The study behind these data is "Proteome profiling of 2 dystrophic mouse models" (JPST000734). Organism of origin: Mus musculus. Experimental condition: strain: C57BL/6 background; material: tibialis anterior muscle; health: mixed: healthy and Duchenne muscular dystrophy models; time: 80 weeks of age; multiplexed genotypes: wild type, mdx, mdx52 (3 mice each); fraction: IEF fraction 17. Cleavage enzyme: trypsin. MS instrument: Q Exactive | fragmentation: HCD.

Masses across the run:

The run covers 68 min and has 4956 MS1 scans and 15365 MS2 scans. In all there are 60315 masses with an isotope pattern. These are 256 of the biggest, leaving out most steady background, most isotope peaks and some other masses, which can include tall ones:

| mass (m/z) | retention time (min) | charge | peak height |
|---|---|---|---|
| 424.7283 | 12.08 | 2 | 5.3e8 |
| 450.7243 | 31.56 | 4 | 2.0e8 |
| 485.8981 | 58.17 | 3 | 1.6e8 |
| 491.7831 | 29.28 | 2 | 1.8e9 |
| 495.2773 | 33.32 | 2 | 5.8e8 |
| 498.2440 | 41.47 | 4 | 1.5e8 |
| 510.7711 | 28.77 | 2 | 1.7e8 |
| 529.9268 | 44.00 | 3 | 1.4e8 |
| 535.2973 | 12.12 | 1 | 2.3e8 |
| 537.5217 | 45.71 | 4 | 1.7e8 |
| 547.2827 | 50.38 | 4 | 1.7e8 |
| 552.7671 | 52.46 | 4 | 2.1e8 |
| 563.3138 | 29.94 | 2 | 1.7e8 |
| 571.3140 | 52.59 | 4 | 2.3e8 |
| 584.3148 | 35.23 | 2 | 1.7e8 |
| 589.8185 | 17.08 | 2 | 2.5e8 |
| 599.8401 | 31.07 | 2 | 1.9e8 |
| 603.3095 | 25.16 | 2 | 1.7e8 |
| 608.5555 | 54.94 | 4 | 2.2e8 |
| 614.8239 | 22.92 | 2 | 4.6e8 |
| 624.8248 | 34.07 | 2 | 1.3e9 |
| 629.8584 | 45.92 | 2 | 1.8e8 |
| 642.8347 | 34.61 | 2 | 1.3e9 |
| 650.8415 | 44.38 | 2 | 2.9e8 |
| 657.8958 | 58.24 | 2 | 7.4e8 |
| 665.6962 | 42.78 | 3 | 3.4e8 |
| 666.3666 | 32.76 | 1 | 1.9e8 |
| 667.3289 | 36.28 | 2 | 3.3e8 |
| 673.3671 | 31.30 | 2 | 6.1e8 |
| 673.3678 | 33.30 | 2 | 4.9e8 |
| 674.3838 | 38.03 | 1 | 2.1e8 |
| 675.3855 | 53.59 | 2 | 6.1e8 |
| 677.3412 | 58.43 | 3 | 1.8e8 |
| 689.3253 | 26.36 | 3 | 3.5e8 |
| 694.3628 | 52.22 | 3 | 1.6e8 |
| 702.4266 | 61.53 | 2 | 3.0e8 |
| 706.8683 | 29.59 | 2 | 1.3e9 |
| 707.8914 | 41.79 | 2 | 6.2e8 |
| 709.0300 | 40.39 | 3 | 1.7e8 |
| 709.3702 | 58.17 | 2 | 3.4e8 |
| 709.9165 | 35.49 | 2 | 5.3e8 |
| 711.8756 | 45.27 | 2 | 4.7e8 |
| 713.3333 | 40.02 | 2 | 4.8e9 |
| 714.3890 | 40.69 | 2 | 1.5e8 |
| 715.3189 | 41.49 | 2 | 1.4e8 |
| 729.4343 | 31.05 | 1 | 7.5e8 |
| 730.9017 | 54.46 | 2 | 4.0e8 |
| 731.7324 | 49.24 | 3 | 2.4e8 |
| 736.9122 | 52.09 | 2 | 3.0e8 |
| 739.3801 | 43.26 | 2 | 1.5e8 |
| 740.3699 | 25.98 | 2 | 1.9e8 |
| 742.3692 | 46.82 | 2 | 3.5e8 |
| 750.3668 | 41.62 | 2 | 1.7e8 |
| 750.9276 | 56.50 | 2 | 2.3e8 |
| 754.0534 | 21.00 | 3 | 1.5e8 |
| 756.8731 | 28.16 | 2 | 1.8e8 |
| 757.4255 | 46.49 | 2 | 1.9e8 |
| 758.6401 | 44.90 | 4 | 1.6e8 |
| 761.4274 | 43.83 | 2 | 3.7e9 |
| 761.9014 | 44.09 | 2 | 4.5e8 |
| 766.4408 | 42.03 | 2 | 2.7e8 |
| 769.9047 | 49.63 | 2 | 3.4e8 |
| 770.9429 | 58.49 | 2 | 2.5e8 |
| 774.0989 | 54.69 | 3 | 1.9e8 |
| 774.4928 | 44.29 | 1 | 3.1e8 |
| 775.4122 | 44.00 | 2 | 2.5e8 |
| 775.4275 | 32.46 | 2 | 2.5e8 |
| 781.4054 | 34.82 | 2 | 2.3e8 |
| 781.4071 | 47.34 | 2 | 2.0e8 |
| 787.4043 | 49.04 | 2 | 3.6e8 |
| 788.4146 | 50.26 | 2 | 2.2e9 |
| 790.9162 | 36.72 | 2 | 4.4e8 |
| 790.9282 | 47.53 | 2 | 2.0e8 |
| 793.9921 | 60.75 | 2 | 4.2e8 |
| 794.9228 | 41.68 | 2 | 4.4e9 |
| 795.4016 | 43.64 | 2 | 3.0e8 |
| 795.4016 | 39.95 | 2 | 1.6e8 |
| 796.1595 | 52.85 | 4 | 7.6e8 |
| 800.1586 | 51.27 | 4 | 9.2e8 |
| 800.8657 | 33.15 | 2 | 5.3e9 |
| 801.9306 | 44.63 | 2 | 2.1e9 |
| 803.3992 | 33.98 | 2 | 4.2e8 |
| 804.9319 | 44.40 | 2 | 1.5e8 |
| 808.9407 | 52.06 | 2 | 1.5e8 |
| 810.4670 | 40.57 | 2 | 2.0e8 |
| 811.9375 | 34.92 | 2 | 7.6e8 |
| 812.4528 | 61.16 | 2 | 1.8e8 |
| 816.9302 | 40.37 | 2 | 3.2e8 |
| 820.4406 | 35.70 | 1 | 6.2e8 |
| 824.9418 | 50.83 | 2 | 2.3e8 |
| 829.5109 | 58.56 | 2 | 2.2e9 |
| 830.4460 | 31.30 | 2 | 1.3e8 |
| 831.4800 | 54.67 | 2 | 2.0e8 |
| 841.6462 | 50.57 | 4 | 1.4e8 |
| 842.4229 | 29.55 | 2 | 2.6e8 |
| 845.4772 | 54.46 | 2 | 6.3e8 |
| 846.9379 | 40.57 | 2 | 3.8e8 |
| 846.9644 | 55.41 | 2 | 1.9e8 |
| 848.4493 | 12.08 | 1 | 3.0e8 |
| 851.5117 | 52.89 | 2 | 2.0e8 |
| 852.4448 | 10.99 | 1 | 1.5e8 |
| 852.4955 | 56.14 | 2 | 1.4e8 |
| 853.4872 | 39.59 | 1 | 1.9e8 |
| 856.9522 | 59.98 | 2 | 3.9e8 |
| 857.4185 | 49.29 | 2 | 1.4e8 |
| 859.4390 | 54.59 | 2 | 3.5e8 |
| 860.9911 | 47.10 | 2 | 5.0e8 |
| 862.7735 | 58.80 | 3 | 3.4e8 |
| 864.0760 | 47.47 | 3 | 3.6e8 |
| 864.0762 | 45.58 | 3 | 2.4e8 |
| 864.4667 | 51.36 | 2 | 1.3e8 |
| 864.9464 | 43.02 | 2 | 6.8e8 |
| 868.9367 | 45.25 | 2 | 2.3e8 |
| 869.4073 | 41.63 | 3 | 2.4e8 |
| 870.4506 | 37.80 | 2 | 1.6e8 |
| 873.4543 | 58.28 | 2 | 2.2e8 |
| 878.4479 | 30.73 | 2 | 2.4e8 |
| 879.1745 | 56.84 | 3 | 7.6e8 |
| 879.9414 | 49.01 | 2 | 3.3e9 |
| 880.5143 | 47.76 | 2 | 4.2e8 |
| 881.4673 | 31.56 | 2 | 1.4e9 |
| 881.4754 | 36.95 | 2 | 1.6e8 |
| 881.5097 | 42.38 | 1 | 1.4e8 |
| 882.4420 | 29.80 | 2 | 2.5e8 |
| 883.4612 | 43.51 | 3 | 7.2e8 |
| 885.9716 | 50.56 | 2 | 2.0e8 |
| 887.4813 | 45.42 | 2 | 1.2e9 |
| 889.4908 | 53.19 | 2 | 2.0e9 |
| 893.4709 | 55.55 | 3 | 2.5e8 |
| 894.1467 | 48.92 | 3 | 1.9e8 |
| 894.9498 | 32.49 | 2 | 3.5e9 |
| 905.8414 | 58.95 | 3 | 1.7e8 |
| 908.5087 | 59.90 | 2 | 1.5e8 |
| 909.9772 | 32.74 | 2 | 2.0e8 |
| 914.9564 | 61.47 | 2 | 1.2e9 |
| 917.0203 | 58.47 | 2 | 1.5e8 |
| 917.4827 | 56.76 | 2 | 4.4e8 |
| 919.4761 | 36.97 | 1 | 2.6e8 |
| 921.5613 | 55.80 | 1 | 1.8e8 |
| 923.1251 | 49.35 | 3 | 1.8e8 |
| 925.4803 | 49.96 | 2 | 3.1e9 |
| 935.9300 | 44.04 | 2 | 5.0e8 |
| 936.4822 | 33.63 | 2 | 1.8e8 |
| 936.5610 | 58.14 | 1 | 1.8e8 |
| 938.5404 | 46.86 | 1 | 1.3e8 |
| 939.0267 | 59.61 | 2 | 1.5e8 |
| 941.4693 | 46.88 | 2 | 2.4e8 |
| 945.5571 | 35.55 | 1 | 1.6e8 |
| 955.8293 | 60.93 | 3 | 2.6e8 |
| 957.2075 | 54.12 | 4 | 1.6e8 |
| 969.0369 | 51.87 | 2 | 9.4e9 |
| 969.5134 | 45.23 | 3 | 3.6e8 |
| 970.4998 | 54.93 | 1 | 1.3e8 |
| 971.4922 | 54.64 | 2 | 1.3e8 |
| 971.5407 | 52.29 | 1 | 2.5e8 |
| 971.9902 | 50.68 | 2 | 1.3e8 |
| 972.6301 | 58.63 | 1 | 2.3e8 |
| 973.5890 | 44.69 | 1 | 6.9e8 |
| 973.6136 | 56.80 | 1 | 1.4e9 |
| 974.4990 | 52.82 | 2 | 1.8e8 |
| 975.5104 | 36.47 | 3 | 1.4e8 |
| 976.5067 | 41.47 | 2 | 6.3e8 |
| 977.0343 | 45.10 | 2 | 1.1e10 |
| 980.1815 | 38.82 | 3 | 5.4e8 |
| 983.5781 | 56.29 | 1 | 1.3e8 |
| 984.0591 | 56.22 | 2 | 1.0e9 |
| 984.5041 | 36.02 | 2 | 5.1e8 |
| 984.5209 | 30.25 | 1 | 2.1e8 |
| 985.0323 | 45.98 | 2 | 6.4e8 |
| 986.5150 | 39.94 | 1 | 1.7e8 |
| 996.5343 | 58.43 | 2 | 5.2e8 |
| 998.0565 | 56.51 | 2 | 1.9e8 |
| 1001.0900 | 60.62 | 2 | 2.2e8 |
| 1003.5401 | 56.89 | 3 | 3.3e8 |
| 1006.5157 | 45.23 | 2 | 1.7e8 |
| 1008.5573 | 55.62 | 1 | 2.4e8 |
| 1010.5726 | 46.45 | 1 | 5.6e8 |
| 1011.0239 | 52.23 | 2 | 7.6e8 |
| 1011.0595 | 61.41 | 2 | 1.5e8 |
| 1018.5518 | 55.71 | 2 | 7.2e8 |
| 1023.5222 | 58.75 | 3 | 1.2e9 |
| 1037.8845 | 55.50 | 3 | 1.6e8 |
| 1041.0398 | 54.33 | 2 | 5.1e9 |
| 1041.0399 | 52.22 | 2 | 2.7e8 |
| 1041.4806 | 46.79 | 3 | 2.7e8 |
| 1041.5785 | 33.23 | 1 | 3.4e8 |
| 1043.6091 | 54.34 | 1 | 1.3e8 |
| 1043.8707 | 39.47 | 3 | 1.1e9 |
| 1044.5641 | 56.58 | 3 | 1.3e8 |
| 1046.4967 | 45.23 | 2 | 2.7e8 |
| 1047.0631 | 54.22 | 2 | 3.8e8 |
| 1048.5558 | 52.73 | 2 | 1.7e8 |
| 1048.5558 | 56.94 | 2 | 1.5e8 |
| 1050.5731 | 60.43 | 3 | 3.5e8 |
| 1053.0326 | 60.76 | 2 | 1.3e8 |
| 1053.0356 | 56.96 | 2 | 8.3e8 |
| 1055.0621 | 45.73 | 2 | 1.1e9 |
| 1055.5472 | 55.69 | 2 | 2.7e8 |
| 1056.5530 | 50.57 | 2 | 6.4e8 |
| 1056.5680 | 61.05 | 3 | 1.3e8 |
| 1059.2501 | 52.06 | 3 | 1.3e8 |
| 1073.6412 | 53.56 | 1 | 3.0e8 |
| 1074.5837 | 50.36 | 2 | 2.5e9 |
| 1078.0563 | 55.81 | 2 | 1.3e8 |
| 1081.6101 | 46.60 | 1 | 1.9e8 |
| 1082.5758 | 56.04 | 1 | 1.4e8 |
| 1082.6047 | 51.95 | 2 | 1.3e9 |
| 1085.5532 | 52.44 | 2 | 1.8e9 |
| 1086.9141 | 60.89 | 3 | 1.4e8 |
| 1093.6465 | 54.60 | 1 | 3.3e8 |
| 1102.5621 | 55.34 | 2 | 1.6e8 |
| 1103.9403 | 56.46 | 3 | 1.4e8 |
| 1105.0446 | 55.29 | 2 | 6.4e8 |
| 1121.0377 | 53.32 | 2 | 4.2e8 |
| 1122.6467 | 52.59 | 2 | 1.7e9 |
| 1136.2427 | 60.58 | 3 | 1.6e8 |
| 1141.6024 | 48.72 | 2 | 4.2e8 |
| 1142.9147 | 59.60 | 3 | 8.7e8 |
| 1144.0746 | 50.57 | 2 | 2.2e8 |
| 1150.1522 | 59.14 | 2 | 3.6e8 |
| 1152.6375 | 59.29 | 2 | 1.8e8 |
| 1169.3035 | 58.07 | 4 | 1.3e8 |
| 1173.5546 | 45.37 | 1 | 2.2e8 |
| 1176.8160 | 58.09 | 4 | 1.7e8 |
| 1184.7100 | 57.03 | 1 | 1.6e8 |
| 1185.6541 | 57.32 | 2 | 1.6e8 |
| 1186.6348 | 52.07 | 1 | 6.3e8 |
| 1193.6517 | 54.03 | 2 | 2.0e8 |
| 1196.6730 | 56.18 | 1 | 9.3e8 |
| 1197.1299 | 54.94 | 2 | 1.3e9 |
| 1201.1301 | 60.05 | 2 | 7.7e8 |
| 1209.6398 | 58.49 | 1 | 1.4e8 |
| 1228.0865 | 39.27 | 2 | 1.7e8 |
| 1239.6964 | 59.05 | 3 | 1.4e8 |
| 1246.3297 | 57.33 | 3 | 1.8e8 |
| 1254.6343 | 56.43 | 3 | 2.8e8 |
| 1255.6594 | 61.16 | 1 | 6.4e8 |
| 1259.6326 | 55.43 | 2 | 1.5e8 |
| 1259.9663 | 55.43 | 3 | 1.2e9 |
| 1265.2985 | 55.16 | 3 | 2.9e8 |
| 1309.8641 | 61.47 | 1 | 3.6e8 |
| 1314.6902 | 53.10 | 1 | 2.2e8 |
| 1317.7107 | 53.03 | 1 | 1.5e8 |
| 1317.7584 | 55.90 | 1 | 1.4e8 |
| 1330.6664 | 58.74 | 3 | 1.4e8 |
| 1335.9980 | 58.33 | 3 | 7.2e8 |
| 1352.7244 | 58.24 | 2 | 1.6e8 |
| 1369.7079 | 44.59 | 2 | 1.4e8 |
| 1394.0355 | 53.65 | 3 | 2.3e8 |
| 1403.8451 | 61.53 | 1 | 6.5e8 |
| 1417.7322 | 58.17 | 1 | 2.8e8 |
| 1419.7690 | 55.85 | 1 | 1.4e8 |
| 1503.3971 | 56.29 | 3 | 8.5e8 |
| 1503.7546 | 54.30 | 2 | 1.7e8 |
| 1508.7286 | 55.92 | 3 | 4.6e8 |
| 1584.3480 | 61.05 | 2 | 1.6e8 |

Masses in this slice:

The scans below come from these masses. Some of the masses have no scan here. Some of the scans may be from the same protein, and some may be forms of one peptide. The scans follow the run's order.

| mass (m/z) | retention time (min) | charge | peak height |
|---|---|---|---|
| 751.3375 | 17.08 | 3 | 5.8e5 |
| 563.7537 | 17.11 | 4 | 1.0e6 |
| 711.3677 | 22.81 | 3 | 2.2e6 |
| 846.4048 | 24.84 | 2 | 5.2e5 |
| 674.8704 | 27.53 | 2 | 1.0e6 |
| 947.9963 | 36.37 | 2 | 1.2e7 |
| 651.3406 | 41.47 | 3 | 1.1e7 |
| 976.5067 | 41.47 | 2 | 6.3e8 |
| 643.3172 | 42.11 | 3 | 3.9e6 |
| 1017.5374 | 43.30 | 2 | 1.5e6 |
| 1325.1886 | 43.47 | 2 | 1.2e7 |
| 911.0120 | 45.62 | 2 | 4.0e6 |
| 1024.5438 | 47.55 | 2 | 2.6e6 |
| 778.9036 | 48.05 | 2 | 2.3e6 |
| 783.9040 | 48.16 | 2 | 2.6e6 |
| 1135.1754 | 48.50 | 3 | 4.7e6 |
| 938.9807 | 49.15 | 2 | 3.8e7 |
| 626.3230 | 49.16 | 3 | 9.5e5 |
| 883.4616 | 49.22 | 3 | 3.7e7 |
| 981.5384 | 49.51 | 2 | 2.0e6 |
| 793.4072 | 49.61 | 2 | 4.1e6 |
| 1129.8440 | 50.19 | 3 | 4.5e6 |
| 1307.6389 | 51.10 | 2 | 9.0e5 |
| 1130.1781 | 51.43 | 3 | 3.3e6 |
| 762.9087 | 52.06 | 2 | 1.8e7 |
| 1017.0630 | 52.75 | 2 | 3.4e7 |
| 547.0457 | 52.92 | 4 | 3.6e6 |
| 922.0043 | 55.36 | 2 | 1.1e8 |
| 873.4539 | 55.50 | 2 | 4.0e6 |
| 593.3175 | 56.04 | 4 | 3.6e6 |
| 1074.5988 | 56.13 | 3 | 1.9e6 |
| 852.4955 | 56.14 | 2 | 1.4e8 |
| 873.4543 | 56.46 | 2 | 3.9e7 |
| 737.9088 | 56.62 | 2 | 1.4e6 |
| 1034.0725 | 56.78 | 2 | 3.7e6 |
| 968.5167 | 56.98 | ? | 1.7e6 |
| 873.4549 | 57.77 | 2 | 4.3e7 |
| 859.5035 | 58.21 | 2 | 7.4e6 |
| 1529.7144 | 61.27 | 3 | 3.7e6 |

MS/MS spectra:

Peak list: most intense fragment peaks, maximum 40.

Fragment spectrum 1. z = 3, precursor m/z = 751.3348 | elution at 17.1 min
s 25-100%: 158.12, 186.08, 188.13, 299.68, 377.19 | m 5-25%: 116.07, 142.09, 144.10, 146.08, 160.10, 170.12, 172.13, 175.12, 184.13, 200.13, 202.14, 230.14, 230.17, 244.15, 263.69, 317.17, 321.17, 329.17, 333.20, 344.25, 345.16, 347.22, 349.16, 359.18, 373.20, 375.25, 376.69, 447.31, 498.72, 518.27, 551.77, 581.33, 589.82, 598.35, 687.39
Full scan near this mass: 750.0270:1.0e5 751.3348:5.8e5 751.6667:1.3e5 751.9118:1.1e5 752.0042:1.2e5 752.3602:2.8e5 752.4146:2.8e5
Top candidate: (tmt)-RPDPDSDEDEDYERER
ID confidence: 0.90
Marked peaks:
299.68 → b3++
598.35 → b3
376.69 → y5++
581.33 → b3-NH3
175.12 → y1
230.17 → intact tag
498.72 → y7++

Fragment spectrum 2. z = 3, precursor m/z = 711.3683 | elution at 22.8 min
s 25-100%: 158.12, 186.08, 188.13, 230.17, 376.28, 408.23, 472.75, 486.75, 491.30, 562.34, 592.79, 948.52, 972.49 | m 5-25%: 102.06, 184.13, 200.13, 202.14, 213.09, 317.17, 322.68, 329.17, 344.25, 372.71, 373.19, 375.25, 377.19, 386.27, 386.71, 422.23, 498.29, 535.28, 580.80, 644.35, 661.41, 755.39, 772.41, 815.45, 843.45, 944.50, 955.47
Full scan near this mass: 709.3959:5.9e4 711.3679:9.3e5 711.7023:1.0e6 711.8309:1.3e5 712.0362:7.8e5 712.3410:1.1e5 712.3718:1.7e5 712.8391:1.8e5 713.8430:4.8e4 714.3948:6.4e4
Top candidate: (tmt)-REEQAEPDGTEVADK(tmt)
ID confidence: 0.99
Marked peaks:
376.28 → y1
562.34 → y3
592.79 → b8++
486.75 → b6++
230.17 → intact tag
491.30 → y2
972.49 → b6
948.52 → y7
386.71 → b4++
661.41 → y4
944.50 → a6
422.23 → b5++
322.68 → b3++
535.28 → b7++
213.09 → int PD
755.39 → b4-NH3
102.06 → imm. E
843.45 → b5
815.45 → a5
644.35 → b3
580.80 → y9++
955.47 → b6-NH3
386.27 → b1
772.41 → b4
498.29 → b2-NH3

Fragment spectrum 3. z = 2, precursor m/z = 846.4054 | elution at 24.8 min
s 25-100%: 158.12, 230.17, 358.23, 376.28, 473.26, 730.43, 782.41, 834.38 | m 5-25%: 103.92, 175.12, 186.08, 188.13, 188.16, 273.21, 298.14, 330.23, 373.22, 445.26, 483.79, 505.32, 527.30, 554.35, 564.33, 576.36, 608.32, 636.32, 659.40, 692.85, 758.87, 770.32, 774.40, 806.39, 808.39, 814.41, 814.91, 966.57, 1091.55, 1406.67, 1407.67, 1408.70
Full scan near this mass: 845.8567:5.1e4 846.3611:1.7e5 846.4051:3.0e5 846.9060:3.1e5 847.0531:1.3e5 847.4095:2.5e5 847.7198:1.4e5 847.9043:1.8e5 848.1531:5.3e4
Top candidate: (tmt)-QDYM(ox)DAM(ox)AEK(tmt)
ID confidence: 0.99
Marked peaks:
230.17 → intact tag
473.26 → b2
834.38 → b5-CH4SO
376.28 → y1
358.23 → b1
730.43 → y5-CH4SO
330.23 → a1
814.91 → parent-CH4SO++ iso1
608.32 → a3
636.32 → b3
659.40 → y4-CH4SO
814.41 → parent-CH4SO++
576.36 → y3
505.32 → y2
445.26 → a2

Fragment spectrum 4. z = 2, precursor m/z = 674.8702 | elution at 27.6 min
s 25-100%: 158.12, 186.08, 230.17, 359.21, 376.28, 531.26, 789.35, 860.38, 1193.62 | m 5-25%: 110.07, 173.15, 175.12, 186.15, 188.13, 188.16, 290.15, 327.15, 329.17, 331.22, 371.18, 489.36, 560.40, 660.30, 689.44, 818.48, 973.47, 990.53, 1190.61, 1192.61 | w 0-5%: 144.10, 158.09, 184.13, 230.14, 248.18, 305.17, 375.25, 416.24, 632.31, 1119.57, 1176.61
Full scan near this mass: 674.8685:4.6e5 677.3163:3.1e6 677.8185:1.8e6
Top candidate: (tmt)-EGDEEALK(tmt)
ID confidence: 0.99
Marked peaks:
230.17 → intact tag
376.28 → y1
531.26 → b3
359.21 → b1
789.35 → b5
860.38 → b6
660.30 → b4
560.40 → y3
489.36 → y2
818.48 → y5
331.22 → a1
990.53 → y7
973.47 → b7
689.44 → y4
416.24 → b2
632.31 → a4

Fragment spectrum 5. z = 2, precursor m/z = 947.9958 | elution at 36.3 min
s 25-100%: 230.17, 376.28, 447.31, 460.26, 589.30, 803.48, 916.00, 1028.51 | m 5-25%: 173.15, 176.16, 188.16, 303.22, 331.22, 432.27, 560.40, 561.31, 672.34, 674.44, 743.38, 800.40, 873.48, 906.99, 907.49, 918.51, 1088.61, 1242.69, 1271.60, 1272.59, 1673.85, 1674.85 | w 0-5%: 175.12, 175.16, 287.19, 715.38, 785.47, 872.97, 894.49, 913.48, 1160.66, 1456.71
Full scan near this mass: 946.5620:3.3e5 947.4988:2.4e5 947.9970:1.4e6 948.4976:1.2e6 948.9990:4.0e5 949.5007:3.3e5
Top candidate: (tmt)-TEEM(ox)AGLDENIAK(tmt)
ID confidence: 0.99
Marked peaks:
916.00 → parent-CH4SO++
230.17 → intact tag
376.28 → y1
447.31 → y2
589.30 → b3
460.26 → b2
803.48 → y5
1028.51 → b8-CH4SO
561.31 → a3
331.22 → b1
672.34 → b4-CH4SO
432.27 → a2
743.38 → b5-CH4SO
800.40 → b6-CH4SO
674.44 → y4
560.40 → y3
1088.61 → y8
1272.59 → b10-CH4SO iso1
303.22 → a1
1271.60 → b10-CH4SO
1242.69 → y10-CH4SO
918.51 → y6
913.48 → b7-CH4SO
785.47 → y5-H2O

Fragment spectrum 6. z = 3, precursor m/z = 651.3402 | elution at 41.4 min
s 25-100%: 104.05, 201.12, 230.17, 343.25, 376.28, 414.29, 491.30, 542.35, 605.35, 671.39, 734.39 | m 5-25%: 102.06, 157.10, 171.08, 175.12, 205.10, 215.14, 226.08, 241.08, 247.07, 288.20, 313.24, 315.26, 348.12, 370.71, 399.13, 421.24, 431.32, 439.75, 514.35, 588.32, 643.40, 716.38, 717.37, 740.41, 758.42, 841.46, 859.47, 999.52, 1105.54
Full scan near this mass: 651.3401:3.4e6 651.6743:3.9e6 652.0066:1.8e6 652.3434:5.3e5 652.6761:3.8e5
Top candidate: (tmt)-LAQESTMDIENDK(tmt)
ID confidence: 0.99
Marked peaks:
376.28 → y1
230.17 → intact tag
414.29 → b2
605.35 → y3
542.35 → b3
671.39 → b4
491.30 → y2
343.25 → b1
734.39 → y4
104.05 → imm. M
841.46 → b6-H2O
1105.54 → b8
740.41 → b5-H2O
859.47 → b6
758.42 → b5
102.06 → imm. E
717.37 → y4-NH3
348.12 → int TMD
247.07 → int MD
643.40 → a4
315.26 → a1
514.35 → a3
588.32 → y3-NH3
716.38 → y4-H2O

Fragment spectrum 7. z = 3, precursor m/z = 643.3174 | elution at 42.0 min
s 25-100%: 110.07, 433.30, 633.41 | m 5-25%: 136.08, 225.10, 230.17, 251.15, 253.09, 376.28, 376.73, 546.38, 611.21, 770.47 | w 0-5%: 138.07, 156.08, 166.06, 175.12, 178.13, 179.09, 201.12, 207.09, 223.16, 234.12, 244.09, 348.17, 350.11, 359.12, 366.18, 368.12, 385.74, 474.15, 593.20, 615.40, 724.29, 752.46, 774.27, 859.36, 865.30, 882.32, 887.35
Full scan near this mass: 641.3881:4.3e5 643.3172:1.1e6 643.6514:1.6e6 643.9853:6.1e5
Top candidate: unidentified

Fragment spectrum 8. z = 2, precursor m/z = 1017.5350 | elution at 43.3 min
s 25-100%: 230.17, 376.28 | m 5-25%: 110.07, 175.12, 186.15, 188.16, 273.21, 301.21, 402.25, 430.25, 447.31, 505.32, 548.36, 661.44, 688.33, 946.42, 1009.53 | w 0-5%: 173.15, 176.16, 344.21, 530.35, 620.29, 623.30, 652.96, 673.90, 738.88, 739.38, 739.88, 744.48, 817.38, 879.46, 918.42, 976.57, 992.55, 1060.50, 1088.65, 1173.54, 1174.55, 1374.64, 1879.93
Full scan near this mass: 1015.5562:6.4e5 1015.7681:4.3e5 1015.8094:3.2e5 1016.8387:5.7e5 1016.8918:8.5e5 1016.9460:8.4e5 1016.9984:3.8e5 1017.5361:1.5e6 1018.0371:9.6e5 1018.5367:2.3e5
Top candidate: unidentified

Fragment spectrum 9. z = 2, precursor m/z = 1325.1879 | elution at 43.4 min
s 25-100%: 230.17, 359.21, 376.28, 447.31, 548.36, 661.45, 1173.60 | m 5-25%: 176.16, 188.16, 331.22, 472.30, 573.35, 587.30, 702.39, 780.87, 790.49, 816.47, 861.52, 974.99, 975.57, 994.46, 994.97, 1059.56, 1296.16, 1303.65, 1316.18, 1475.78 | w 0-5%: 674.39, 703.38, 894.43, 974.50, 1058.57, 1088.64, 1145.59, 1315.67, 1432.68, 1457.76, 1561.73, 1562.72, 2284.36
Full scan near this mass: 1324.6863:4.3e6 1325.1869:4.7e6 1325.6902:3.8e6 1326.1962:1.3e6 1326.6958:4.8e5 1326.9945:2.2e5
Top candidate: (tmt)-ELTERAEDEEEINAELTAK(tmt) with an M+1 precursor
ID confidence: 0.99
Marked peaks:
230.17 → intact tag
376.28 → y1
447.31 → y2
548.36 → y3
1173.60 → b8
661.45 → y4
359.21 → b1
331.22 → a1
1475.78 → y11
861.52 → y6
1316.18 → parent-NH3++
994.97 → b15++ iso1
472.30 → b2
790.49 → y5
573.35 → b3
780.87 → b11++
975.57 → y7
702.39 → b4
994.46 → b15++
1059.56 → b7 iso1
1457.76 → y11-H2O
1088.64 → y8
894.43 → b13++
1058.57 → b7
674.39 → a4
1315.67 → parent-H2O++
1145.59 → y18++

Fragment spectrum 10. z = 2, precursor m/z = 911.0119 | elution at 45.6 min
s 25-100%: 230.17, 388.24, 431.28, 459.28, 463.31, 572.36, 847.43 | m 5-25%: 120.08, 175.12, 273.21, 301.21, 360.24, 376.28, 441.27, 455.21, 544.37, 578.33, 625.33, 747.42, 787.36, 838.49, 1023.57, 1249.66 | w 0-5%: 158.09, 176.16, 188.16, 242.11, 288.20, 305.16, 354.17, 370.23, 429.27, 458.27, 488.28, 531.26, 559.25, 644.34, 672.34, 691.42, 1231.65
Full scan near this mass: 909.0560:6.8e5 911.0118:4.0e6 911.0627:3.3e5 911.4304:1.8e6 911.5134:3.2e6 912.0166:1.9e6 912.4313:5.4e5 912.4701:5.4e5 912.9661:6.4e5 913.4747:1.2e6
Top candidate: (tmt)-ASAIPEGQFIDSK(tmt)
ID confidence: 0.99
Marked peaks:
459.28 → b3
463.31 → y2
230.17 → intact tag
388.24 → b2
572.36 → b4
431.28 → a3
1249.66 → y9
301.21 → b1
544.37 → a4
376.28 → y1
578.33 → y3
273.21 → a1
441.27 → b3-H2O
360.24 → a2
625.33 → y9++
120.08 → imm. F
1023.57 → y7
838.49 → y5
691.42 → y4
1231.65 → y9-H2O
559.25 → int PEGQF
370.23 → b2-H2O
672.34 → int PEGQFI

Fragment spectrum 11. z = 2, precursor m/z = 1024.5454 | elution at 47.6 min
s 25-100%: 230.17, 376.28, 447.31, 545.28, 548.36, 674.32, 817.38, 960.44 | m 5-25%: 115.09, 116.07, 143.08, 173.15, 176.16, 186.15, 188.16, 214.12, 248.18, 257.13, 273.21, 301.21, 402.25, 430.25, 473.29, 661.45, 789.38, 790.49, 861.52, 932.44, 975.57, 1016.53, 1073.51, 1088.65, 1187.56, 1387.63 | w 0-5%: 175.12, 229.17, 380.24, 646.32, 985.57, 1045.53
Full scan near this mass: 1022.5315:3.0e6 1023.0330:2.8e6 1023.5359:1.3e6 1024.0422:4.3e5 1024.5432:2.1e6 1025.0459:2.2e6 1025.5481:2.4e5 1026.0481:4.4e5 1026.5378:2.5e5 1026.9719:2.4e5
Top candidate: (tmt)-AEDEE(me)E(me)INAELTAK(tmt)
ID confidence: 0.90
Marked peaks:
230.17 → intact tag
545.28 → b3
376.28 → y1
960.44 → b6
447.31 → y2
674.32 → b4
817.38 → b5
548.36 → y3
301.21 → b1
430.25 → b2
661.45 → y4
273.21 → a1
975.57 → y7
932.44 → a6
1073.51 → b7
402.25 → a2
861.52 → y6
789.38 → a5
1187.56 → b8
790.49 → y5
1088.65 → y8
646.32 → a4
1045.53 → a7

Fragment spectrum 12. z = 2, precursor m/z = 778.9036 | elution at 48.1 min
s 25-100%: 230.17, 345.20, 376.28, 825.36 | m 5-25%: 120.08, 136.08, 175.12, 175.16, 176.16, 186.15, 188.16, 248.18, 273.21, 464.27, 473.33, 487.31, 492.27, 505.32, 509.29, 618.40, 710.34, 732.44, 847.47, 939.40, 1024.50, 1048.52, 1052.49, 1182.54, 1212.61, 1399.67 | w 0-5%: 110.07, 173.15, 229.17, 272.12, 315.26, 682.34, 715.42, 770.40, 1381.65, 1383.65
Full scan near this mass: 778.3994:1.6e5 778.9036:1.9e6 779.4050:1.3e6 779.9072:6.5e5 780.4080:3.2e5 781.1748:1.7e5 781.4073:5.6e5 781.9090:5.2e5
Top candidate: (tmt)-DFW(diox)DNLEK(tmt)
ID confidence: 0.90
Marked peaks:
230.17 → intact tag
376.28 → y1
345.20 → b1
825.36 → b4
732.44 → y4
505.32 → y2
492.27 → b2
939.40 → b5
464.27 → a2
618.40 → y3
1048.52 → y6-NH3
1052.49 → b6
710.34 → b3
1024.50 → a6
1212.61 → y7
120.08 → imm. F
487.31 → y2-H2O
847.47 → y5
682.34 → a3
715.42 → y4-NH3
770.40 → parent-NH3++

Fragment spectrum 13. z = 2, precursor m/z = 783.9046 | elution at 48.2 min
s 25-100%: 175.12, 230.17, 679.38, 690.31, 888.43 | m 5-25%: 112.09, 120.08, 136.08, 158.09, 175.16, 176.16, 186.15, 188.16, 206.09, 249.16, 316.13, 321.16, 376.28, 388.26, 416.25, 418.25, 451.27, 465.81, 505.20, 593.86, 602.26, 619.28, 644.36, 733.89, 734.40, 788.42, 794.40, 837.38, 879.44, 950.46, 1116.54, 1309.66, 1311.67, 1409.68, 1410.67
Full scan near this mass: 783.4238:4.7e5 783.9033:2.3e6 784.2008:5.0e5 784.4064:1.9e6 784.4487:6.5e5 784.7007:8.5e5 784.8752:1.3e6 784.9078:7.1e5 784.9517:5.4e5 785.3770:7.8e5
Top candidate: (tmt)-WK(succ)EDVELYR
ID confidence: 0.90
Marked peaks:
230.17 → intact tag
175.12 → y1
679.38 → y5
888.43 → b4
136.08 → imm. Y
451.27 → y3
158.09 → y1-NH3
416.25 → b1
1116.54 → b6
321.16 → y2-NH3
388.26 → a1
794.40 → y6
644.36 → b2
112.09 → imm. R-NH3

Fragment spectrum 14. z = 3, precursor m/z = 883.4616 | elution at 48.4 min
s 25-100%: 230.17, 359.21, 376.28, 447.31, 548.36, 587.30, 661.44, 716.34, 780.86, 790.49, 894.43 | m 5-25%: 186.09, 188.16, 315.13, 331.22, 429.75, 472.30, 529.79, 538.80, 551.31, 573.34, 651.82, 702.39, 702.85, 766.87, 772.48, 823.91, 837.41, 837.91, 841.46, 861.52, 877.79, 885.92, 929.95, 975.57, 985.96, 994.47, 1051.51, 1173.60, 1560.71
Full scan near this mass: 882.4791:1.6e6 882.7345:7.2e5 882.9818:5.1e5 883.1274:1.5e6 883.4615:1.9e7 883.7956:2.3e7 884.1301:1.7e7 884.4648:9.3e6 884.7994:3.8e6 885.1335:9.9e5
Relative to scan 11, the neutral mass is about 600.29 Da heavier. Recurring here: scan 11's y1, y2, y3, y4, y5, y6 and y7. Shifted by that mass: that scan's b6 to 1560.71 (b11 here).
Top candidate: (tmt)-ELTERAEDEEEINAELTAK(tmt)
ID confidence: 0.99
Marked peaks:
587.30 → b8++
548.36 → y3
230.17 → intact tag
376.28 → y1
447.31 → y2
780.86 → b11++
661.44 → y4
894.43 → b13++
716.34 → b10++
790.49 → y5
359.21 → b1
861.52 → y6
994.47 → b15++
975.57 → y7
929.95 → b14++
837.91 → b12++ iso1
529.79 → b7++
429.75 → b5++
837.41 → b12++
651.82 → b9++
472.30 → b2
331.22 → a1
315.13 → int NAE
1173.60 → b8
573.34 → b3
841.46 → b5-NH3
702.39 → b4
985.96 → b15-NH3++
186.09 → int NA
772.48 → y5-H2O
1560.71 → b11
885.92 → b13-NH3++
877.79 → parent-NH3+++

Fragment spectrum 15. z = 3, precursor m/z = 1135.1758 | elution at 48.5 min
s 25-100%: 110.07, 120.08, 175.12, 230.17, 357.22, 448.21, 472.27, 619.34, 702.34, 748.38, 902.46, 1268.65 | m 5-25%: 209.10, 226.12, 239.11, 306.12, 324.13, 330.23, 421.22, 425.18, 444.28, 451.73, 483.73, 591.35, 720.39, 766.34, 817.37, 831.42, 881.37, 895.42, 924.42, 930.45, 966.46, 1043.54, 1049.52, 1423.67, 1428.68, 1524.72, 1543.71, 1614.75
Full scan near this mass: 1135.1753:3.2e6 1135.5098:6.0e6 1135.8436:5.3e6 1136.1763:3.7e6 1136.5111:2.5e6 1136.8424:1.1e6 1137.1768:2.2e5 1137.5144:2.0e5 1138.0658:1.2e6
Top candidate: (tmt)-QNFEM(ox)AFSSAETHADC(cam)PQLLDTEDM(ox)VR
ID confidence: 0.90
Marked peaks:
110.07 → imm. H
120.08 → imm. F
357.22 → y3-CH4SO
702.34 → y6-CH4SO
748.38 → b4
902.46 → b6-CH4SO
1268.65 → y11-CH4SO
230.17 → intact tag
175.12 → y1
619.34 → b3
472.27 → b2
239.11 → int TH
831.42 → b5-CH4SO
591.35 → a3
930.45 → y8-CH4SO
421.22 → y3
1049.52 → b7-CH4SO
330.23 → a1
966.46 → b6
817.37 → y7-CH4SO
324.13 → int HAD
209.10 → int HA
1428.68 → y12-CH4SO
1543.71 → y13-CH4SO
1423.67 → b11-CH4SO
226.12 → int PQ
1614.75 → y14-CH4SO
720.39 → a4
895.42 → b5
766.34 → y6
444.28 → a2
1524.72 → b12-CH4SO
425.18 → int THAD
1043.54 → y9-CH4SO
881.37 → y7

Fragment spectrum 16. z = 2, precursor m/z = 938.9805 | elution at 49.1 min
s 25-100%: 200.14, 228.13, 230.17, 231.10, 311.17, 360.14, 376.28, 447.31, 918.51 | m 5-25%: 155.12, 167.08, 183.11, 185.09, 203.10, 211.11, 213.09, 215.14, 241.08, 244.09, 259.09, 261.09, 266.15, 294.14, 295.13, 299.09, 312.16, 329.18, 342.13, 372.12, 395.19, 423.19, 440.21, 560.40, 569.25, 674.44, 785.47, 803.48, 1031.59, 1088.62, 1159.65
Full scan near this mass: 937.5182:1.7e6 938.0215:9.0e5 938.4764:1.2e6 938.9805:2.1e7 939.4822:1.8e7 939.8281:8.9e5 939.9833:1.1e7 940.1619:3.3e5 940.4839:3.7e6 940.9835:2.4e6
Relative to scan 5, this peptide measures about 18.03 Da lighter. The peaks in common include scan 5's y1, y2, y3, y4, y5, y6 and y8.
Top candidate: NLTEEMAGLDENIAK(tmt)
ID confidence: 0.99
Marked peaks:
447.31 → y2
376.28 → y1
200.14 → a2
228.13 → b2
311.17 → b3-H2O
230.17 → intact tag
231.10 → int TE
918.51 → y6
360.14 → int TEE
211.11 → b2-NH3
1088.62 → y8
674.44 → y4
560.40 → y3
803.48 → y5
203.10 → int TE-CO
213.09 → int TE-H2O
259.09 → int EE
241.08 → int EE-H2O
342.13 → int TEE-H2O
1159.65 → y9
329.18 → b3
312.16 → b3-NH3
1031.59 → y7
440.21 → b4-H2O
569.25 → b5-H2O
244.09 → int EN
785.47 → y5-H2O
215.14 → int LT
261.09 → int EM

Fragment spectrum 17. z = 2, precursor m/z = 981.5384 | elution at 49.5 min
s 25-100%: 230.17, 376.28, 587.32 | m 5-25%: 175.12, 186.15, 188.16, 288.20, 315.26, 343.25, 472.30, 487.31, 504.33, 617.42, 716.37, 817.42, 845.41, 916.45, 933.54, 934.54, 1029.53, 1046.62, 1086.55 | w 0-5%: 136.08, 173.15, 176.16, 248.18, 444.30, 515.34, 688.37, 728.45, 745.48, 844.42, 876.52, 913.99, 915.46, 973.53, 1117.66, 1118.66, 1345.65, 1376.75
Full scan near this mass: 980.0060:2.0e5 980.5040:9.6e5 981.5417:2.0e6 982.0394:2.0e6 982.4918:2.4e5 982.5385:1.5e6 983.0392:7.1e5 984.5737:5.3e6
Top candidate: (tmt)-IEDEQ(deam)ALGMQLQK(tmt)
ID confidence: 0.99
Marked peaks:
230.17 → intact tag
587.32 → b3
376.28 → y1
343.25 → b1
315.26 → a1
845.41 → b5
504.33 → y2
916.45 → b6
472.30 → b2
617.42 → y3
716.37 → b4
934.54 → y6 iso1
933.54 → y6
1086.55 → b8
1029.53 → b7
817.42 → a5
1046.62 → y7
487.31 → y2-NH3
745.48 → y4
444.30 → a2
688.37 → y10++
1118.66 → y8 iso1
1117.66 → y8
1345.65 → b10
876.52 → y5
728.45 → y4-NH3

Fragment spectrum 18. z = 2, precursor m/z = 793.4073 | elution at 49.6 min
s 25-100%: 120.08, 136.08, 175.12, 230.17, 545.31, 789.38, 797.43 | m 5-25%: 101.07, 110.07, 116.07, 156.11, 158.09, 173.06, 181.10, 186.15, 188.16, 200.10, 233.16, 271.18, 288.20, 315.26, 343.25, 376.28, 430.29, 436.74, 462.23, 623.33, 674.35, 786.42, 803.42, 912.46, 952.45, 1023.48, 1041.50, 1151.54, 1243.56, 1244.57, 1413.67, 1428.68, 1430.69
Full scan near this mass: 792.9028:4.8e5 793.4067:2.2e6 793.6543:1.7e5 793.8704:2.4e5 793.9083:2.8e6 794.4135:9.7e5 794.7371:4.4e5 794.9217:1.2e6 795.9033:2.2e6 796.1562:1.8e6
Top candidate: (tmt)-LSDEDYAQFIR
ID confidence: 0.99
Marked peaks:
230.17 → intact tag
789.38 → b5
175.12 → y1
797.43 → y6
545.31 → b3
136.08 → imm. Y
120.08 → imm. F
315.26 → a1
343.25 → b1
952.45 → b6
1041.50 → y8
1023.48 → b7
158.09 → y1-NH3
101.07 → imm. Q
674.35 → b4
430.29 → b2
1151.54 → b8
912.46 → y7
1244.57 → y10 iso1
1243.56 → y10
271.18 → y2-NH3
288.20 → y2
200.10 → int AQ

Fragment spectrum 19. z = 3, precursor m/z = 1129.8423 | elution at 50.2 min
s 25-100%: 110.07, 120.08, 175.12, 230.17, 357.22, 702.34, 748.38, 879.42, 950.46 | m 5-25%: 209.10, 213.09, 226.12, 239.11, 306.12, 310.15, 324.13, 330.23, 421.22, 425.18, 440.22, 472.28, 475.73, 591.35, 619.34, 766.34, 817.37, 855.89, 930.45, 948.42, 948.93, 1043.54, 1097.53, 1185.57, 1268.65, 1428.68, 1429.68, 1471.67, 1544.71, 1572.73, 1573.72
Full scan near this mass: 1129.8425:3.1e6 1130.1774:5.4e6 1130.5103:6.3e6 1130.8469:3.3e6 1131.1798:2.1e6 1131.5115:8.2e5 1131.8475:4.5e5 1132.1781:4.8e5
Against scan 15, the neutral mass is about 16.00 Da lighter. The peaks in common include scan 15's b3, b4, y1, y3 and y6. Moved by the same mass: that scan's b5 to 879.42, b6 to 950.46.
Top candidate: (tmt)-QNFEMAFSSAETHADC(cam)PQLLDTEDM(ox)VR
ID confidence: 0.90
Marked peaks:
110.07 → imm. H
950.46 → b6
748.38 → b4
357.22 → y3-CH4SO
120.08 → imm. F
702.34 → y6-CH4SO
879.42 → b5
230.17 → intact tag
175.12 → y1
1268.65 → y11-CH4SO
1097.53 → b7
619.34 → b3
239.11 → int TH
209.10 → int HA
948.93 → b15++ iso1
817.37 → y7-CH4SO
226.12 → int PQ
1043.54 → y9-CH4SO
930.45 → y8-CH4SO
330.23 → a1
324.13 → int HAD
591.35 → a3
1429.68 → y12-CH4SO iso1
1573.72 → b12 iso1
1428.68 → y12-CH4SO
766.34 → y6
1471.67 → b11
421.22 → y3
425.18 → int THAD
1572.73 → b12
948.42 → b15++
310.15 → int THA

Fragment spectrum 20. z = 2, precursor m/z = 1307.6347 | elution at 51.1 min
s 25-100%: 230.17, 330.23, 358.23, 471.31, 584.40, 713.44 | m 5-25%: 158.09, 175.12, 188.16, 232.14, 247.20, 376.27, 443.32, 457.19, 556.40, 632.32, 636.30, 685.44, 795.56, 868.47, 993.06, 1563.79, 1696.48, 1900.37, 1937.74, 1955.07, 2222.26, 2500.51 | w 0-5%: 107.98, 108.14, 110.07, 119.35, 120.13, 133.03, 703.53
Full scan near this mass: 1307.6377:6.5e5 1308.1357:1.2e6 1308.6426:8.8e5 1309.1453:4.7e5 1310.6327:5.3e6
Top candidate: (tmt)-QLIEPVQYDEQGMAFSTSEGR
ID confidence: 0.90
Marked peaks:
358.23 → b1
471.31 → b2
230.17 → intact tag
330.23 → a1
584.40 → b3
713.44 → b4
443.32 → a2
685.44 → a4
232.14 → y2
556.40 → a3
158.09 → y1-NH3
636.30 → y6
175.12 → y1

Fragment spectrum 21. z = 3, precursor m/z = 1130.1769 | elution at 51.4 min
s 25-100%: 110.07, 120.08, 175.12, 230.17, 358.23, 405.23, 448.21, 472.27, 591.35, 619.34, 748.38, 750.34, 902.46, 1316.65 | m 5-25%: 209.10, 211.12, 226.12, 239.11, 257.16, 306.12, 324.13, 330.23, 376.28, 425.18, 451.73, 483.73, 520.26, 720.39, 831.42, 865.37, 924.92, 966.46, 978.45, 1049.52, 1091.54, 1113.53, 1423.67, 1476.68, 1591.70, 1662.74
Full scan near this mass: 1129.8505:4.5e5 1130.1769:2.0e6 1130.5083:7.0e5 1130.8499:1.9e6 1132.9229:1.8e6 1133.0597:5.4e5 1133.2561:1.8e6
Top candidate: (tmt)-QNFEM(ox)AFSSAETHADC(cam)PQLLDTEDMVR with an M+1 precursor
ID confidence: 0.99
Marked peaks:
110.07 → imm. H
405.23 → y3
750.34 → y6
120.08 → imm. F
230.17 → intact tag
175.12 → y1
748.38 → b4
472.27 → b2
902.46 → b6-CH4SO
1316.65 → y11
358.23 → b1
619.34 → b3
591.35 → a3
831.42 → b5-CH4SO
966.46 → b6
865.37 → y7
520.26 → y4
978.45 → y8
1476.68 → y12
239.11 → int TH
1423.67 → b11-CH4SO
226.12 → int PQ
1049.52 → b7-CH4SO
209.10 → int HA
324.13 → int HAD
1113.53 → b7
211.12 → int TH-CO
1662.74 → y14
257.16 → y2-NH3
330.23 → a1
1591.70 → y13
720.39 → a4
1091.54 → y9
425.18 → int THAD

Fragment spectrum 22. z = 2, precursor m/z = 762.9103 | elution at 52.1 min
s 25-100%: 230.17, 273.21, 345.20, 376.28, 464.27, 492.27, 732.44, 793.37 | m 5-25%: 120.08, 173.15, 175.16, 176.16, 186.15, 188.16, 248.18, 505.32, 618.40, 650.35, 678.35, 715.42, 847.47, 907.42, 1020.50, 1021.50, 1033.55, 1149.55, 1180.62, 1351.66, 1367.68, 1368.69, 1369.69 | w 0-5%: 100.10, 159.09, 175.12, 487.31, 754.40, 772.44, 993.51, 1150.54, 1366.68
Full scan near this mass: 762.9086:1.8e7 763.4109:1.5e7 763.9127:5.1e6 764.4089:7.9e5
Relative to scan 12, the neutral mass is about 31.99 Da lighter. Recurring here: that scan's b1, b2, y1, y2, y3, y4 and y5. Moved by the same mass: scan 12's b3 to 678.35, b4 to 793.37, b5 to 907.42, b6 to 1020.50, y7 to 1180.62.
Top candidate: (tmt)-DFWDNLEK(tmt)
ID confidence: 0.99
Marked peaks:
230.17 → intact tag
345.20 → b1
376.28 → y1
793.37 → b4
492.27 → b2
732.44 → y4
464.27 → a2
505.32 → y2
907.42 → b5
847.47 → y5
678.35 → b3
650.35 → a3
618.40 → y3
715.42 → y4-NH3
1033.55 → y6
120.08 → imm. F
1020.50 → b6
1149.55 → b7
1180.62 → y7
754.40 → parent-NH3++
487.31 → y2-H2O
159.09 → imm. W

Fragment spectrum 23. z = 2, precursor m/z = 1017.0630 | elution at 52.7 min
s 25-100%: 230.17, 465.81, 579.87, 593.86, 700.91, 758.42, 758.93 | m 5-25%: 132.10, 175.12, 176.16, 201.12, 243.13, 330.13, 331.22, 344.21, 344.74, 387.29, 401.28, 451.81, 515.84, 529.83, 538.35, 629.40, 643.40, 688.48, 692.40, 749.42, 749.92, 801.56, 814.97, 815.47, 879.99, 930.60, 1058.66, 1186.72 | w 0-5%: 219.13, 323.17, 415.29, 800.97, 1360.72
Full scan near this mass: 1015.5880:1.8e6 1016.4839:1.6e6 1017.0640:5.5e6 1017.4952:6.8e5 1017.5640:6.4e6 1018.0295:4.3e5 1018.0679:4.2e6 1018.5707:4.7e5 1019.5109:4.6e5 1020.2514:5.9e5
Top candidate: (tmt)-TK(tmt)LEQQVDDLEGSL
ID confidence: 0.99
Marked peaks:
758.93 → b9++ iso1
758.42 → b9++
230.17 → intact tag
700.91 → b8++
749.92 → b9-NH3++
643.40 → b7++
201.12 → y2-H2O
930.60 → b4
1058.66 → b5
688.48 → b2
815.47 → b10++ iso1
749.42 → b9-H2O++
692.40 → b8-NH3++
814.97 → b10++
331.22 → b1
132.10 → y1
1186.72 → b6
801.56 → b3
330.13 → int VDD
219.13 → y2

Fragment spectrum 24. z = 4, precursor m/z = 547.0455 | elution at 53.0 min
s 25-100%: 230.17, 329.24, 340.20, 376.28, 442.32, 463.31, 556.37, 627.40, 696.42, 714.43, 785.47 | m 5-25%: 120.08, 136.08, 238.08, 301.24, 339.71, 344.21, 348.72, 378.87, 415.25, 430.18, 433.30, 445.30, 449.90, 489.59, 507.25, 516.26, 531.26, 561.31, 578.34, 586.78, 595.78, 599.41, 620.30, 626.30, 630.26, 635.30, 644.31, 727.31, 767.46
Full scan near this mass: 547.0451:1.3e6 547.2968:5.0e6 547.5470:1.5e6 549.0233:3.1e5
Compared with scan 10, this peptide measures about 364.14 Da heavier. Recurring here: that scan's y1, y2 and y3.
Top candidate: (tmt)-VLNASAIPEGQFIDSK(tmt), carrying a calcium ion in place of two protons (+37.947 Da) at an undetermined site
ID confidence: 0.90
Marked peaks:
230.17 → intact tag
556.37 → b3
463.31 → y2
376.28 → y1
329.24 → b1
442.32 → b2
696.42 → b5-H2O
714.43 → b5
627.40 → b4
785.47 → b6
578.34 → y3
644.31 → y9++
120.08 → imm. F
635.30 → y9-H2O++
586.78 → y8-H2O++
301.24 → a1
767.46 → b6-H2O
561.31 → y3-NH3
595.78 → y8++
599.41 → a4
445.30 → y2-H2O

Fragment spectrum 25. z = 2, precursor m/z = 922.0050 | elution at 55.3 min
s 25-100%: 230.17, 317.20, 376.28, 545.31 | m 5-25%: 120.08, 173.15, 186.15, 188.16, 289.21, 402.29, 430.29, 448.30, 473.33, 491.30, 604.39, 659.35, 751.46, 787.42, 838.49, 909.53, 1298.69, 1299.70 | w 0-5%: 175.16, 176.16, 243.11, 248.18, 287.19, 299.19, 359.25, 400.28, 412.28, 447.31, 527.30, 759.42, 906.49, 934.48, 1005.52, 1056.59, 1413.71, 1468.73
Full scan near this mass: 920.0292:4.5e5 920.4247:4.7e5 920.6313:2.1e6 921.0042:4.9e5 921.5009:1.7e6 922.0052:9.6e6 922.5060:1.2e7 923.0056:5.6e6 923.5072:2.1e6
Top candidate: (tmt)-SLN(deam)NQFASFIDK(tmt)
ID confidence: 0.99
Marked peaks:
545.31 → b3
230.17 → intact tag
376.28 → y1
317.20 → b1
430.29 → b2
402.29 → a2
289.21 → a1
491.30 → y2
1299.70 → y9 iso1
604.39 → y3
120.08 → imm. F
1298.69 → y9
838.49 → y5
751.46 → y4
659.35 → b4
909.53 → y6
787.42 → b5
412.28 → b2-H2O
934.48 → b6
759.42 → a5
359.25 → y1-NH3
1056.59 → y7
906.49 → a6
527.30 → b3-H2O
1005.52 → b7
243.11 → int NQ
1413.71 → y10

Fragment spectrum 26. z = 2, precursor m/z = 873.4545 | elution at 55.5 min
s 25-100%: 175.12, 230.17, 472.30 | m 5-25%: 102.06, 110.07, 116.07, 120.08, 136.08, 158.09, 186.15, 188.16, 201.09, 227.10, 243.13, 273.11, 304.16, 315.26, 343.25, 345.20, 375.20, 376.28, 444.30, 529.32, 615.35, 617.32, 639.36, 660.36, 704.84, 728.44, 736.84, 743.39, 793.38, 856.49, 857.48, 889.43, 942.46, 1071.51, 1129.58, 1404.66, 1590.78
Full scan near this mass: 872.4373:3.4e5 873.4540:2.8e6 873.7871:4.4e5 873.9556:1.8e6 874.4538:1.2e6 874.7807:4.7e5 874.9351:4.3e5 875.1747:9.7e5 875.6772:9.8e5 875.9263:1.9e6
Top candidate: (tmt)-IEE(me)LEE(me)EIEAER
ID confidence: 0.30
Close rivals: (tmt)-IEE(me)LEEE(me)IEAER (prob. 0.30); (tmt)-IEE(me)LEE(me)ELEAER (prob. 0.30)
Marked peaks (top candidate):
230.17 → intact tag
175.12 → y1
472.30 → b2
343.25 → b1
857.48 → b5
315.26 → a1
375.20 → y3
615.35 → b3
102.06 → imm. E
158.09 → y1-NH3
1129.58 → b7
617.32 → y5
889.43 → y7
728.44 → b4
444.30 → a2
273.11 → int EE(me)
243.13 → int LE
201.09 → int EA
304.16 → y2

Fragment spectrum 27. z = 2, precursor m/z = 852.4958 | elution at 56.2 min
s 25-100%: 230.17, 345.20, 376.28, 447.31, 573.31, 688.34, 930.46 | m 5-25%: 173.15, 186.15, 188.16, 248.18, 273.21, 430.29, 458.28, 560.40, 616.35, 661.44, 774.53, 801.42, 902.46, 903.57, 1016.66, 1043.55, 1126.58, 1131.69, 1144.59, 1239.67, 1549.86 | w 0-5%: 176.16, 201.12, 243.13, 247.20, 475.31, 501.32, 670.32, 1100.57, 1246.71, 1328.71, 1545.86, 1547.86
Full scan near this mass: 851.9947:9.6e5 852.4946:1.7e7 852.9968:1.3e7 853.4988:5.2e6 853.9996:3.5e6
Top candidate: (tmt)-DIDDLELTLAK(tmt)
ID confidence: 0.99
Marked peaks:
688.34 → b4
345.20 → b1
230.17 → intact tag
573.31 → b3
376.28 → y1
447.31 → y2
930.46 → b6
560.40 → y3
661.44 → y4
801.42 → b5
458.28 → b2
1016.66 → y7
774.53 → y5
430.29 → a2
1043.55 → b7
1126.58 → b8-H2O
903.57 → y6
1144.59 → b8
1131.69 → y8
902.46 → a6
1239.67 → b9-H2O
1246.71 → y9
670.32 → b4-H2O
1328.71 → b10
243.13 → int LE

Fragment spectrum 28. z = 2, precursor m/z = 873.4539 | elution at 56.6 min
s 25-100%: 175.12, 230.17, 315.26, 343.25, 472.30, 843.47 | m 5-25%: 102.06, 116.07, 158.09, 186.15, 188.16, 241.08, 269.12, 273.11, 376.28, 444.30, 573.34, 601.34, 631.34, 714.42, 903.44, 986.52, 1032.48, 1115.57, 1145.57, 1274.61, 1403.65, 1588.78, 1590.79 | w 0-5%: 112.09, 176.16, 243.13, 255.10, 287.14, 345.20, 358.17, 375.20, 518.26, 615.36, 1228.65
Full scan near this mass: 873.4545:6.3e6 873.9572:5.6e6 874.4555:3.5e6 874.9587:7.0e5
Top candidate: (tmt)-IEELEE(me)EIE(me)AER
ID confidence: 0.45
Close rivals: (tmt)-IEELEE(me)ELE(me)AER (prob. 0.45)
Marked peaks (top candidate):
230.17 → intact tag
175.12 → y1
315.26 → a1
343.25 → b1
843.47 → b5
472.30 → b2
601.34 → b3
1115.57 → b7
631.34 → y5
986.52 → b6
714.42 → b4
1403.65 → y11
903.44 → y7
573.34 → a3
444.30 → a2
158.09 → y1-NH3
1145.57 → y9
273.11 → int EE(me)
1274.61 → y10
1032.48 → y8
102.06 → imm. E
112.09 → imm. R-NH3
287.14 → y2-NH3
1228.65 → b8
358.17 → y3-NH3
255.10 → int EE(me)-H2O
518.26 → y4
243.13 → int EL
375.20 → y3

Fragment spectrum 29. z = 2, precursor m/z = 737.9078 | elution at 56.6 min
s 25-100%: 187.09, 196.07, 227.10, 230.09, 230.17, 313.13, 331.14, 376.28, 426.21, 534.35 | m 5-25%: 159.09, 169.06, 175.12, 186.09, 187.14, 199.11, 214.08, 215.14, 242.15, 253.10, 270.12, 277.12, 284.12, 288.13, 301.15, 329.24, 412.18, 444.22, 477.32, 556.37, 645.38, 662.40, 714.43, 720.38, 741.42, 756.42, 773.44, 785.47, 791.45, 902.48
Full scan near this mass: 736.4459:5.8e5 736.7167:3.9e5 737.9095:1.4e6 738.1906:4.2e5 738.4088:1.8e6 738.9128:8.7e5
Against scan 24, this peptide measures about 710.35 Da lighter. Shared peaks include that scan's b1, b3, b5 and b6.
Top candidate: (tmt)-VLNASAIPEGQF
ID confidence: 0.55
Close rivals: something else (prob. 0.45)
Marked peaks:
230.17 → intact tag
714.43 → b5
785.47 → b6
329.24 → b1
556.37 → b3
277.12 → y2-NH3

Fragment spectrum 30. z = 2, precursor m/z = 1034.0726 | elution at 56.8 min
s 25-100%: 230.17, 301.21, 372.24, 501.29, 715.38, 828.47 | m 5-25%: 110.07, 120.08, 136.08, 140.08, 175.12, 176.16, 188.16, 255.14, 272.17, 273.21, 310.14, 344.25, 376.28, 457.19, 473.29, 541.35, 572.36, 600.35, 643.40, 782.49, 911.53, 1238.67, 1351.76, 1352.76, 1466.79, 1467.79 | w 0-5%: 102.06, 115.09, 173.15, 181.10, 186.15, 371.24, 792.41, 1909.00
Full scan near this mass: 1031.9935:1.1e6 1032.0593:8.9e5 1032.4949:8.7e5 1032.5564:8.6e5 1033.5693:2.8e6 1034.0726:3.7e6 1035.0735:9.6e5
Top candidate: (tmt)-AATGAGGPVSLTYRC(cam)K(tmt)
ID confidence: 0.60
Close rivals: something else (prob. 0.40)
Marked peaks:
715.38 → b7
230.17 → intact tag
301.21 → b1
372.24 → b2
273.21 → a1
1352.76 → y9
1238.67 → y8-NH3
473.29 → b3
376.28 → y1
344.25 → a2
911.53 → b9
1467.79 → y11 iso1
136.08 → imm. Y
1466.79 → y11

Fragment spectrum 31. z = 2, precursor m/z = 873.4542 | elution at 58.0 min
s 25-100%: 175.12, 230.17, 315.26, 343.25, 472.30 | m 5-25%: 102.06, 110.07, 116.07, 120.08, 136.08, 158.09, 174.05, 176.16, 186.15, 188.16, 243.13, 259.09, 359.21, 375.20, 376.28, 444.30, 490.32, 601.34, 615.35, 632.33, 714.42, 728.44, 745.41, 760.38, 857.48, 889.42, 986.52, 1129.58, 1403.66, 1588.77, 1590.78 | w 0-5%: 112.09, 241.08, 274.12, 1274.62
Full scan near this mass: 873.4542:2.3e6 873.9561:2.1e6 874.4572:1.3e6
Top candidate: (tmt)-IEE(me)LEEE(me)IEAER
ID confidence: 0.40
Close rivals: (tmt)-IEE(me)LEEE(me)LEAER (prob. 0.40); (tmt)-IEELE(me)EE(me)IEAER (prob. 0.10)
Marked peaks (top candidate):
230.17 → intact tag
175.12 → y1
472.30 → b2
315.26 → a1
343.25 → b1
986.52 → b6
375.20 → y3
615.35 → b3
857.48 → b5
1129.58 → b7
728.44 → b4
158.09 → y1-NH3
102.06 → imm. E
1403.66 → y11
760.38 → y6
444.30 → a2
243.13 → int LE
889.42 → y7
259.09 → int EE
1274.62 → y10
241.08 → int EE-H2O
112.09 → imm. R-NH3

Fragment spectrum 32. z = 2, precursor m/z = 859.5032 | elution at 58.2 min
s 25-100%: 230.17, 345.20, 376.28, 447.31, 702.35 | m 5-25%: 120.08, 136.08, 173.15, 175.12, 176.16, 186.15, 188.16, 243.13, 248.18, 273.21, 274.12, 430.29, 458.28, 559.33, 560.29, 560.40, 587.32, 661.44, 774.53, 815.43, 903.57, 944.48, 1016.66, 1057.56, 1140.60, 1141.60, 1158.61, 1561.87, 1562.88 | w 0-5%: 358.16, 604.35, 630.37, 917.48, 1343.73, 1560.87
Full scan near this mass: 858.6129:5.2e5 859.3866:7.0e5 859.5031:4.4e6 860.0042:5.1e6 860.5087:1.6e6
Top candidate: no reliable match

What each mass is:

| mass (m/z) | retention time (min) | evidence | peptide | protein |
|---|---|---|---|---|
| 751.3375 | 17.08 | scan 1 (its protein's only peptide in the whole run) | (tmt)-RPDPDSDEDEDYERER | Rbm17 (rests on one peptide) |
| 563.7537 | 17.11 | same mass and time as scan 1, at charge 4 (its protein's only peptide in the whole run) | (tmt)-RPDPDSDEDEDYERER | Rbm17 (rests on one peptide) |
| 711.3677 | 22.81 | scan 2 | (tmt)-REEQAEPDGTEVADK(tmt) | Myh4 (or a close relative) |
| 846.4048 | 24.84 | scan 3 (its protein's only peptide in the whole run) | (tmt)-QDYM(ox)DAM(ox)AEK(tmt) | Prkrip1 (rests on one peptide) |
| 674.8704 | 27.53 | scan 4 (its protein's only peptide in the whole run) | (tmt)-EGDEEALK(tmt) | Asb2 (rests on one peptide) |
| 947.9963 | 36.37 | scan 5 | (tmt)-TEEM(ox)AGLDENIAK(tmt) | Myh4 (or a close relative) |
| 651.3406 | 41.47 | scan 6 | (tmt)-LAQESTMDIENDK(tmt) | Myh4 (or a close relative) |
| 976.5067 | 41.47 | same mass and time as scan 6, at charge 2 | (tmt)-LAQESTMDIENDK(tmt) | Myh4 (or a close relative) |
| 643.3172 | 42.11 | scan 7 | unassigned | - |
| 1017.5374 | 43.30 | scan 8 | unassigned | - |
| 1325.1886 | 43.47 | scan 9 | (tmt)-ELTERAEDEEEINAELTAK(tmt) with an M+1 precursor | Myh4 |
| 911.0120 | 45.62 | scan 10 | (tmt)-ASAIPEGQFIDSK(tmt) | Myh4 (or a close relative) |
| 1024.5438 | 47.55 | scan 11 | (tmt)-AEDEE(me)E(me)INAELTAK(tmt) | Myh4 (or a close relative) |
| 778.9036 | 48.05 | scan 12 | (tmt)-DFW(diox)DNLEK(tmt) | Apoa1 |
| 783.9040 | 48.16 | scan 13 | (tmt)-WK(succ)EDVELYR | Apoa1 |
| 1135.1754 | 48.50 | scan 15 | (tmt)-QNFEM(ox)AFSSAETHADC(cam)PQLLDTEDM(ox)VR | Smtn |
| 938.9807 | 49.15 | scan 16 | NLTEEMAGLDENIAK(tmt) | Myh4 (or a close relative) |
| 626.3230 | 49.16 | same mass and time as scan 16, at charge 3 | NLTEEMAGLDENIAK(tmt) | Myh4 (or a close relative) |
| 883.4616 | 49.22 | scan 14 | (tmt)-ELTERAEDEEEINAELTAK(tmt) | Myh4 |
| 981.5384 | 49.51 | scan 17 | (tmt)-IEDEQ(deam)ALGMQLQK(tmt) | Myh4 (or a close relative) |
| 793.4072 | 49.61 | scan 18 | (tmt)-LSDEDYAQFIR | Mrps9 |
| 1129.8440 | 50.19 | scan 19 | (tmt)-QNFEMAFSSAETHADC(cam)PQLLDTEDM(ox)VR | Smtn |
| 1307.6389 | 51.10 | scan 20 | (tmt)-QLIEPVQYDEQGMAFSTSEGR | Mrps9 |
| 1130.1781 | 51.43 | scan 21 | (tmt)-QNFEM(ox)AFSSAETHADC(cam)PQLLDTEDMVR with an M+1 precursor | Smtn |
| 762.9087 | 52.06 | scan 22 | (tmt)-DFWDNLEK(tmt) | Apoa1 |
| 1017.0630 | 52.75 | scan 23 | (tmt)-TK(tmt)LEQQVDDLEGSL | Myh4 (or a close relative) |
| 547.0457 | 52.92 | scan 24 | (tmt)-VLNASAIPEGQFIDSK(tmt) plus a calcium ion in place of two protons (+37.947 Da), site not determined | Myh4 (or a close relative) |
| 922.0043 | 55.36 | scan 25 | (tmt)-SLN(deam)NQFASFIDK(tmt) | KRT1 of Homo sapiens (or a close relative), a contaminant |
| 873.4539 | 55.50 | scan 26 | (tmt)-IEE(me)LEE(me)EIEAER (site uncertain) | Myh4 (or a close relative) |
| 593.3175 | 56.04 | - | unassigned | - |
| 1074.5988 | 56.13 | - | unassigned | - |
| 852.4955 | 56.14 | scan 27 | (tmt)-DIDDLELTLAK(tmt) | Myh4 (or a close relative) |
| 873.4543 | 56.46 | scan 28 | (tmt)-IEELEE(me)EIE(me)AER (I or L uncertain) | Myh4 (or a close relative) |
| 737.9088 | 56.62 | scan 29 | (tmt)-VLNASAIPEGQF (uncertain) | Myh4 (or a close relative), if the peptide is right |
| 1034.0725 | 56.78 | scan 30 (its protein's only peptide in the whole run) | (tmt)-AATGAGGPVSLTYRC(cam)K(tmt) (uncertain) | Skida1, if the peptide is right (rests on one peptide) |
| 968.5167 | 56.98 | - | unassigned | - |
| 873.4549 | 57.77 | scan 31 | (tmt)-IEE(me)LEEE(me)IEAER (site uncertain) | Myh4 (or a close relative) |
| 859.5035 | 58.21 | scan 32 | unassigned | - |
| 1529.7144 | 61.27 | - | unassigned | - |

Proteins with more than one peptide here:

- Scans 2, 5, 6, 9, 10, 11, 14, 16, 17, 23, 24, 26, 27, 28 and 31: 12 peptides of Myosin-4 (Myh4, Q5SX39). These scans cover residues 372-386, 728-743, 925-943, 957-967, 981-995, 1029-1042, 1065-1077, 1098-1110 and 1119-1130 of its 1939 residues. 11 of the peptides could also come from a close relative. Scan 29 may belong here too.
- Scans 12, 13 and 22: 2 peptides of Apolipoprotein A-I (Apoa1, Q00623). These scans cover residues 93-100 and 131-139 of its 264 residues.
- Scans 18 and 20: 2 peptides of Small ribosomal subunit protein uS9m (Mrps9, Q9D7N3). These scans cover residues 207-217 and 249-269 of its 390 residues.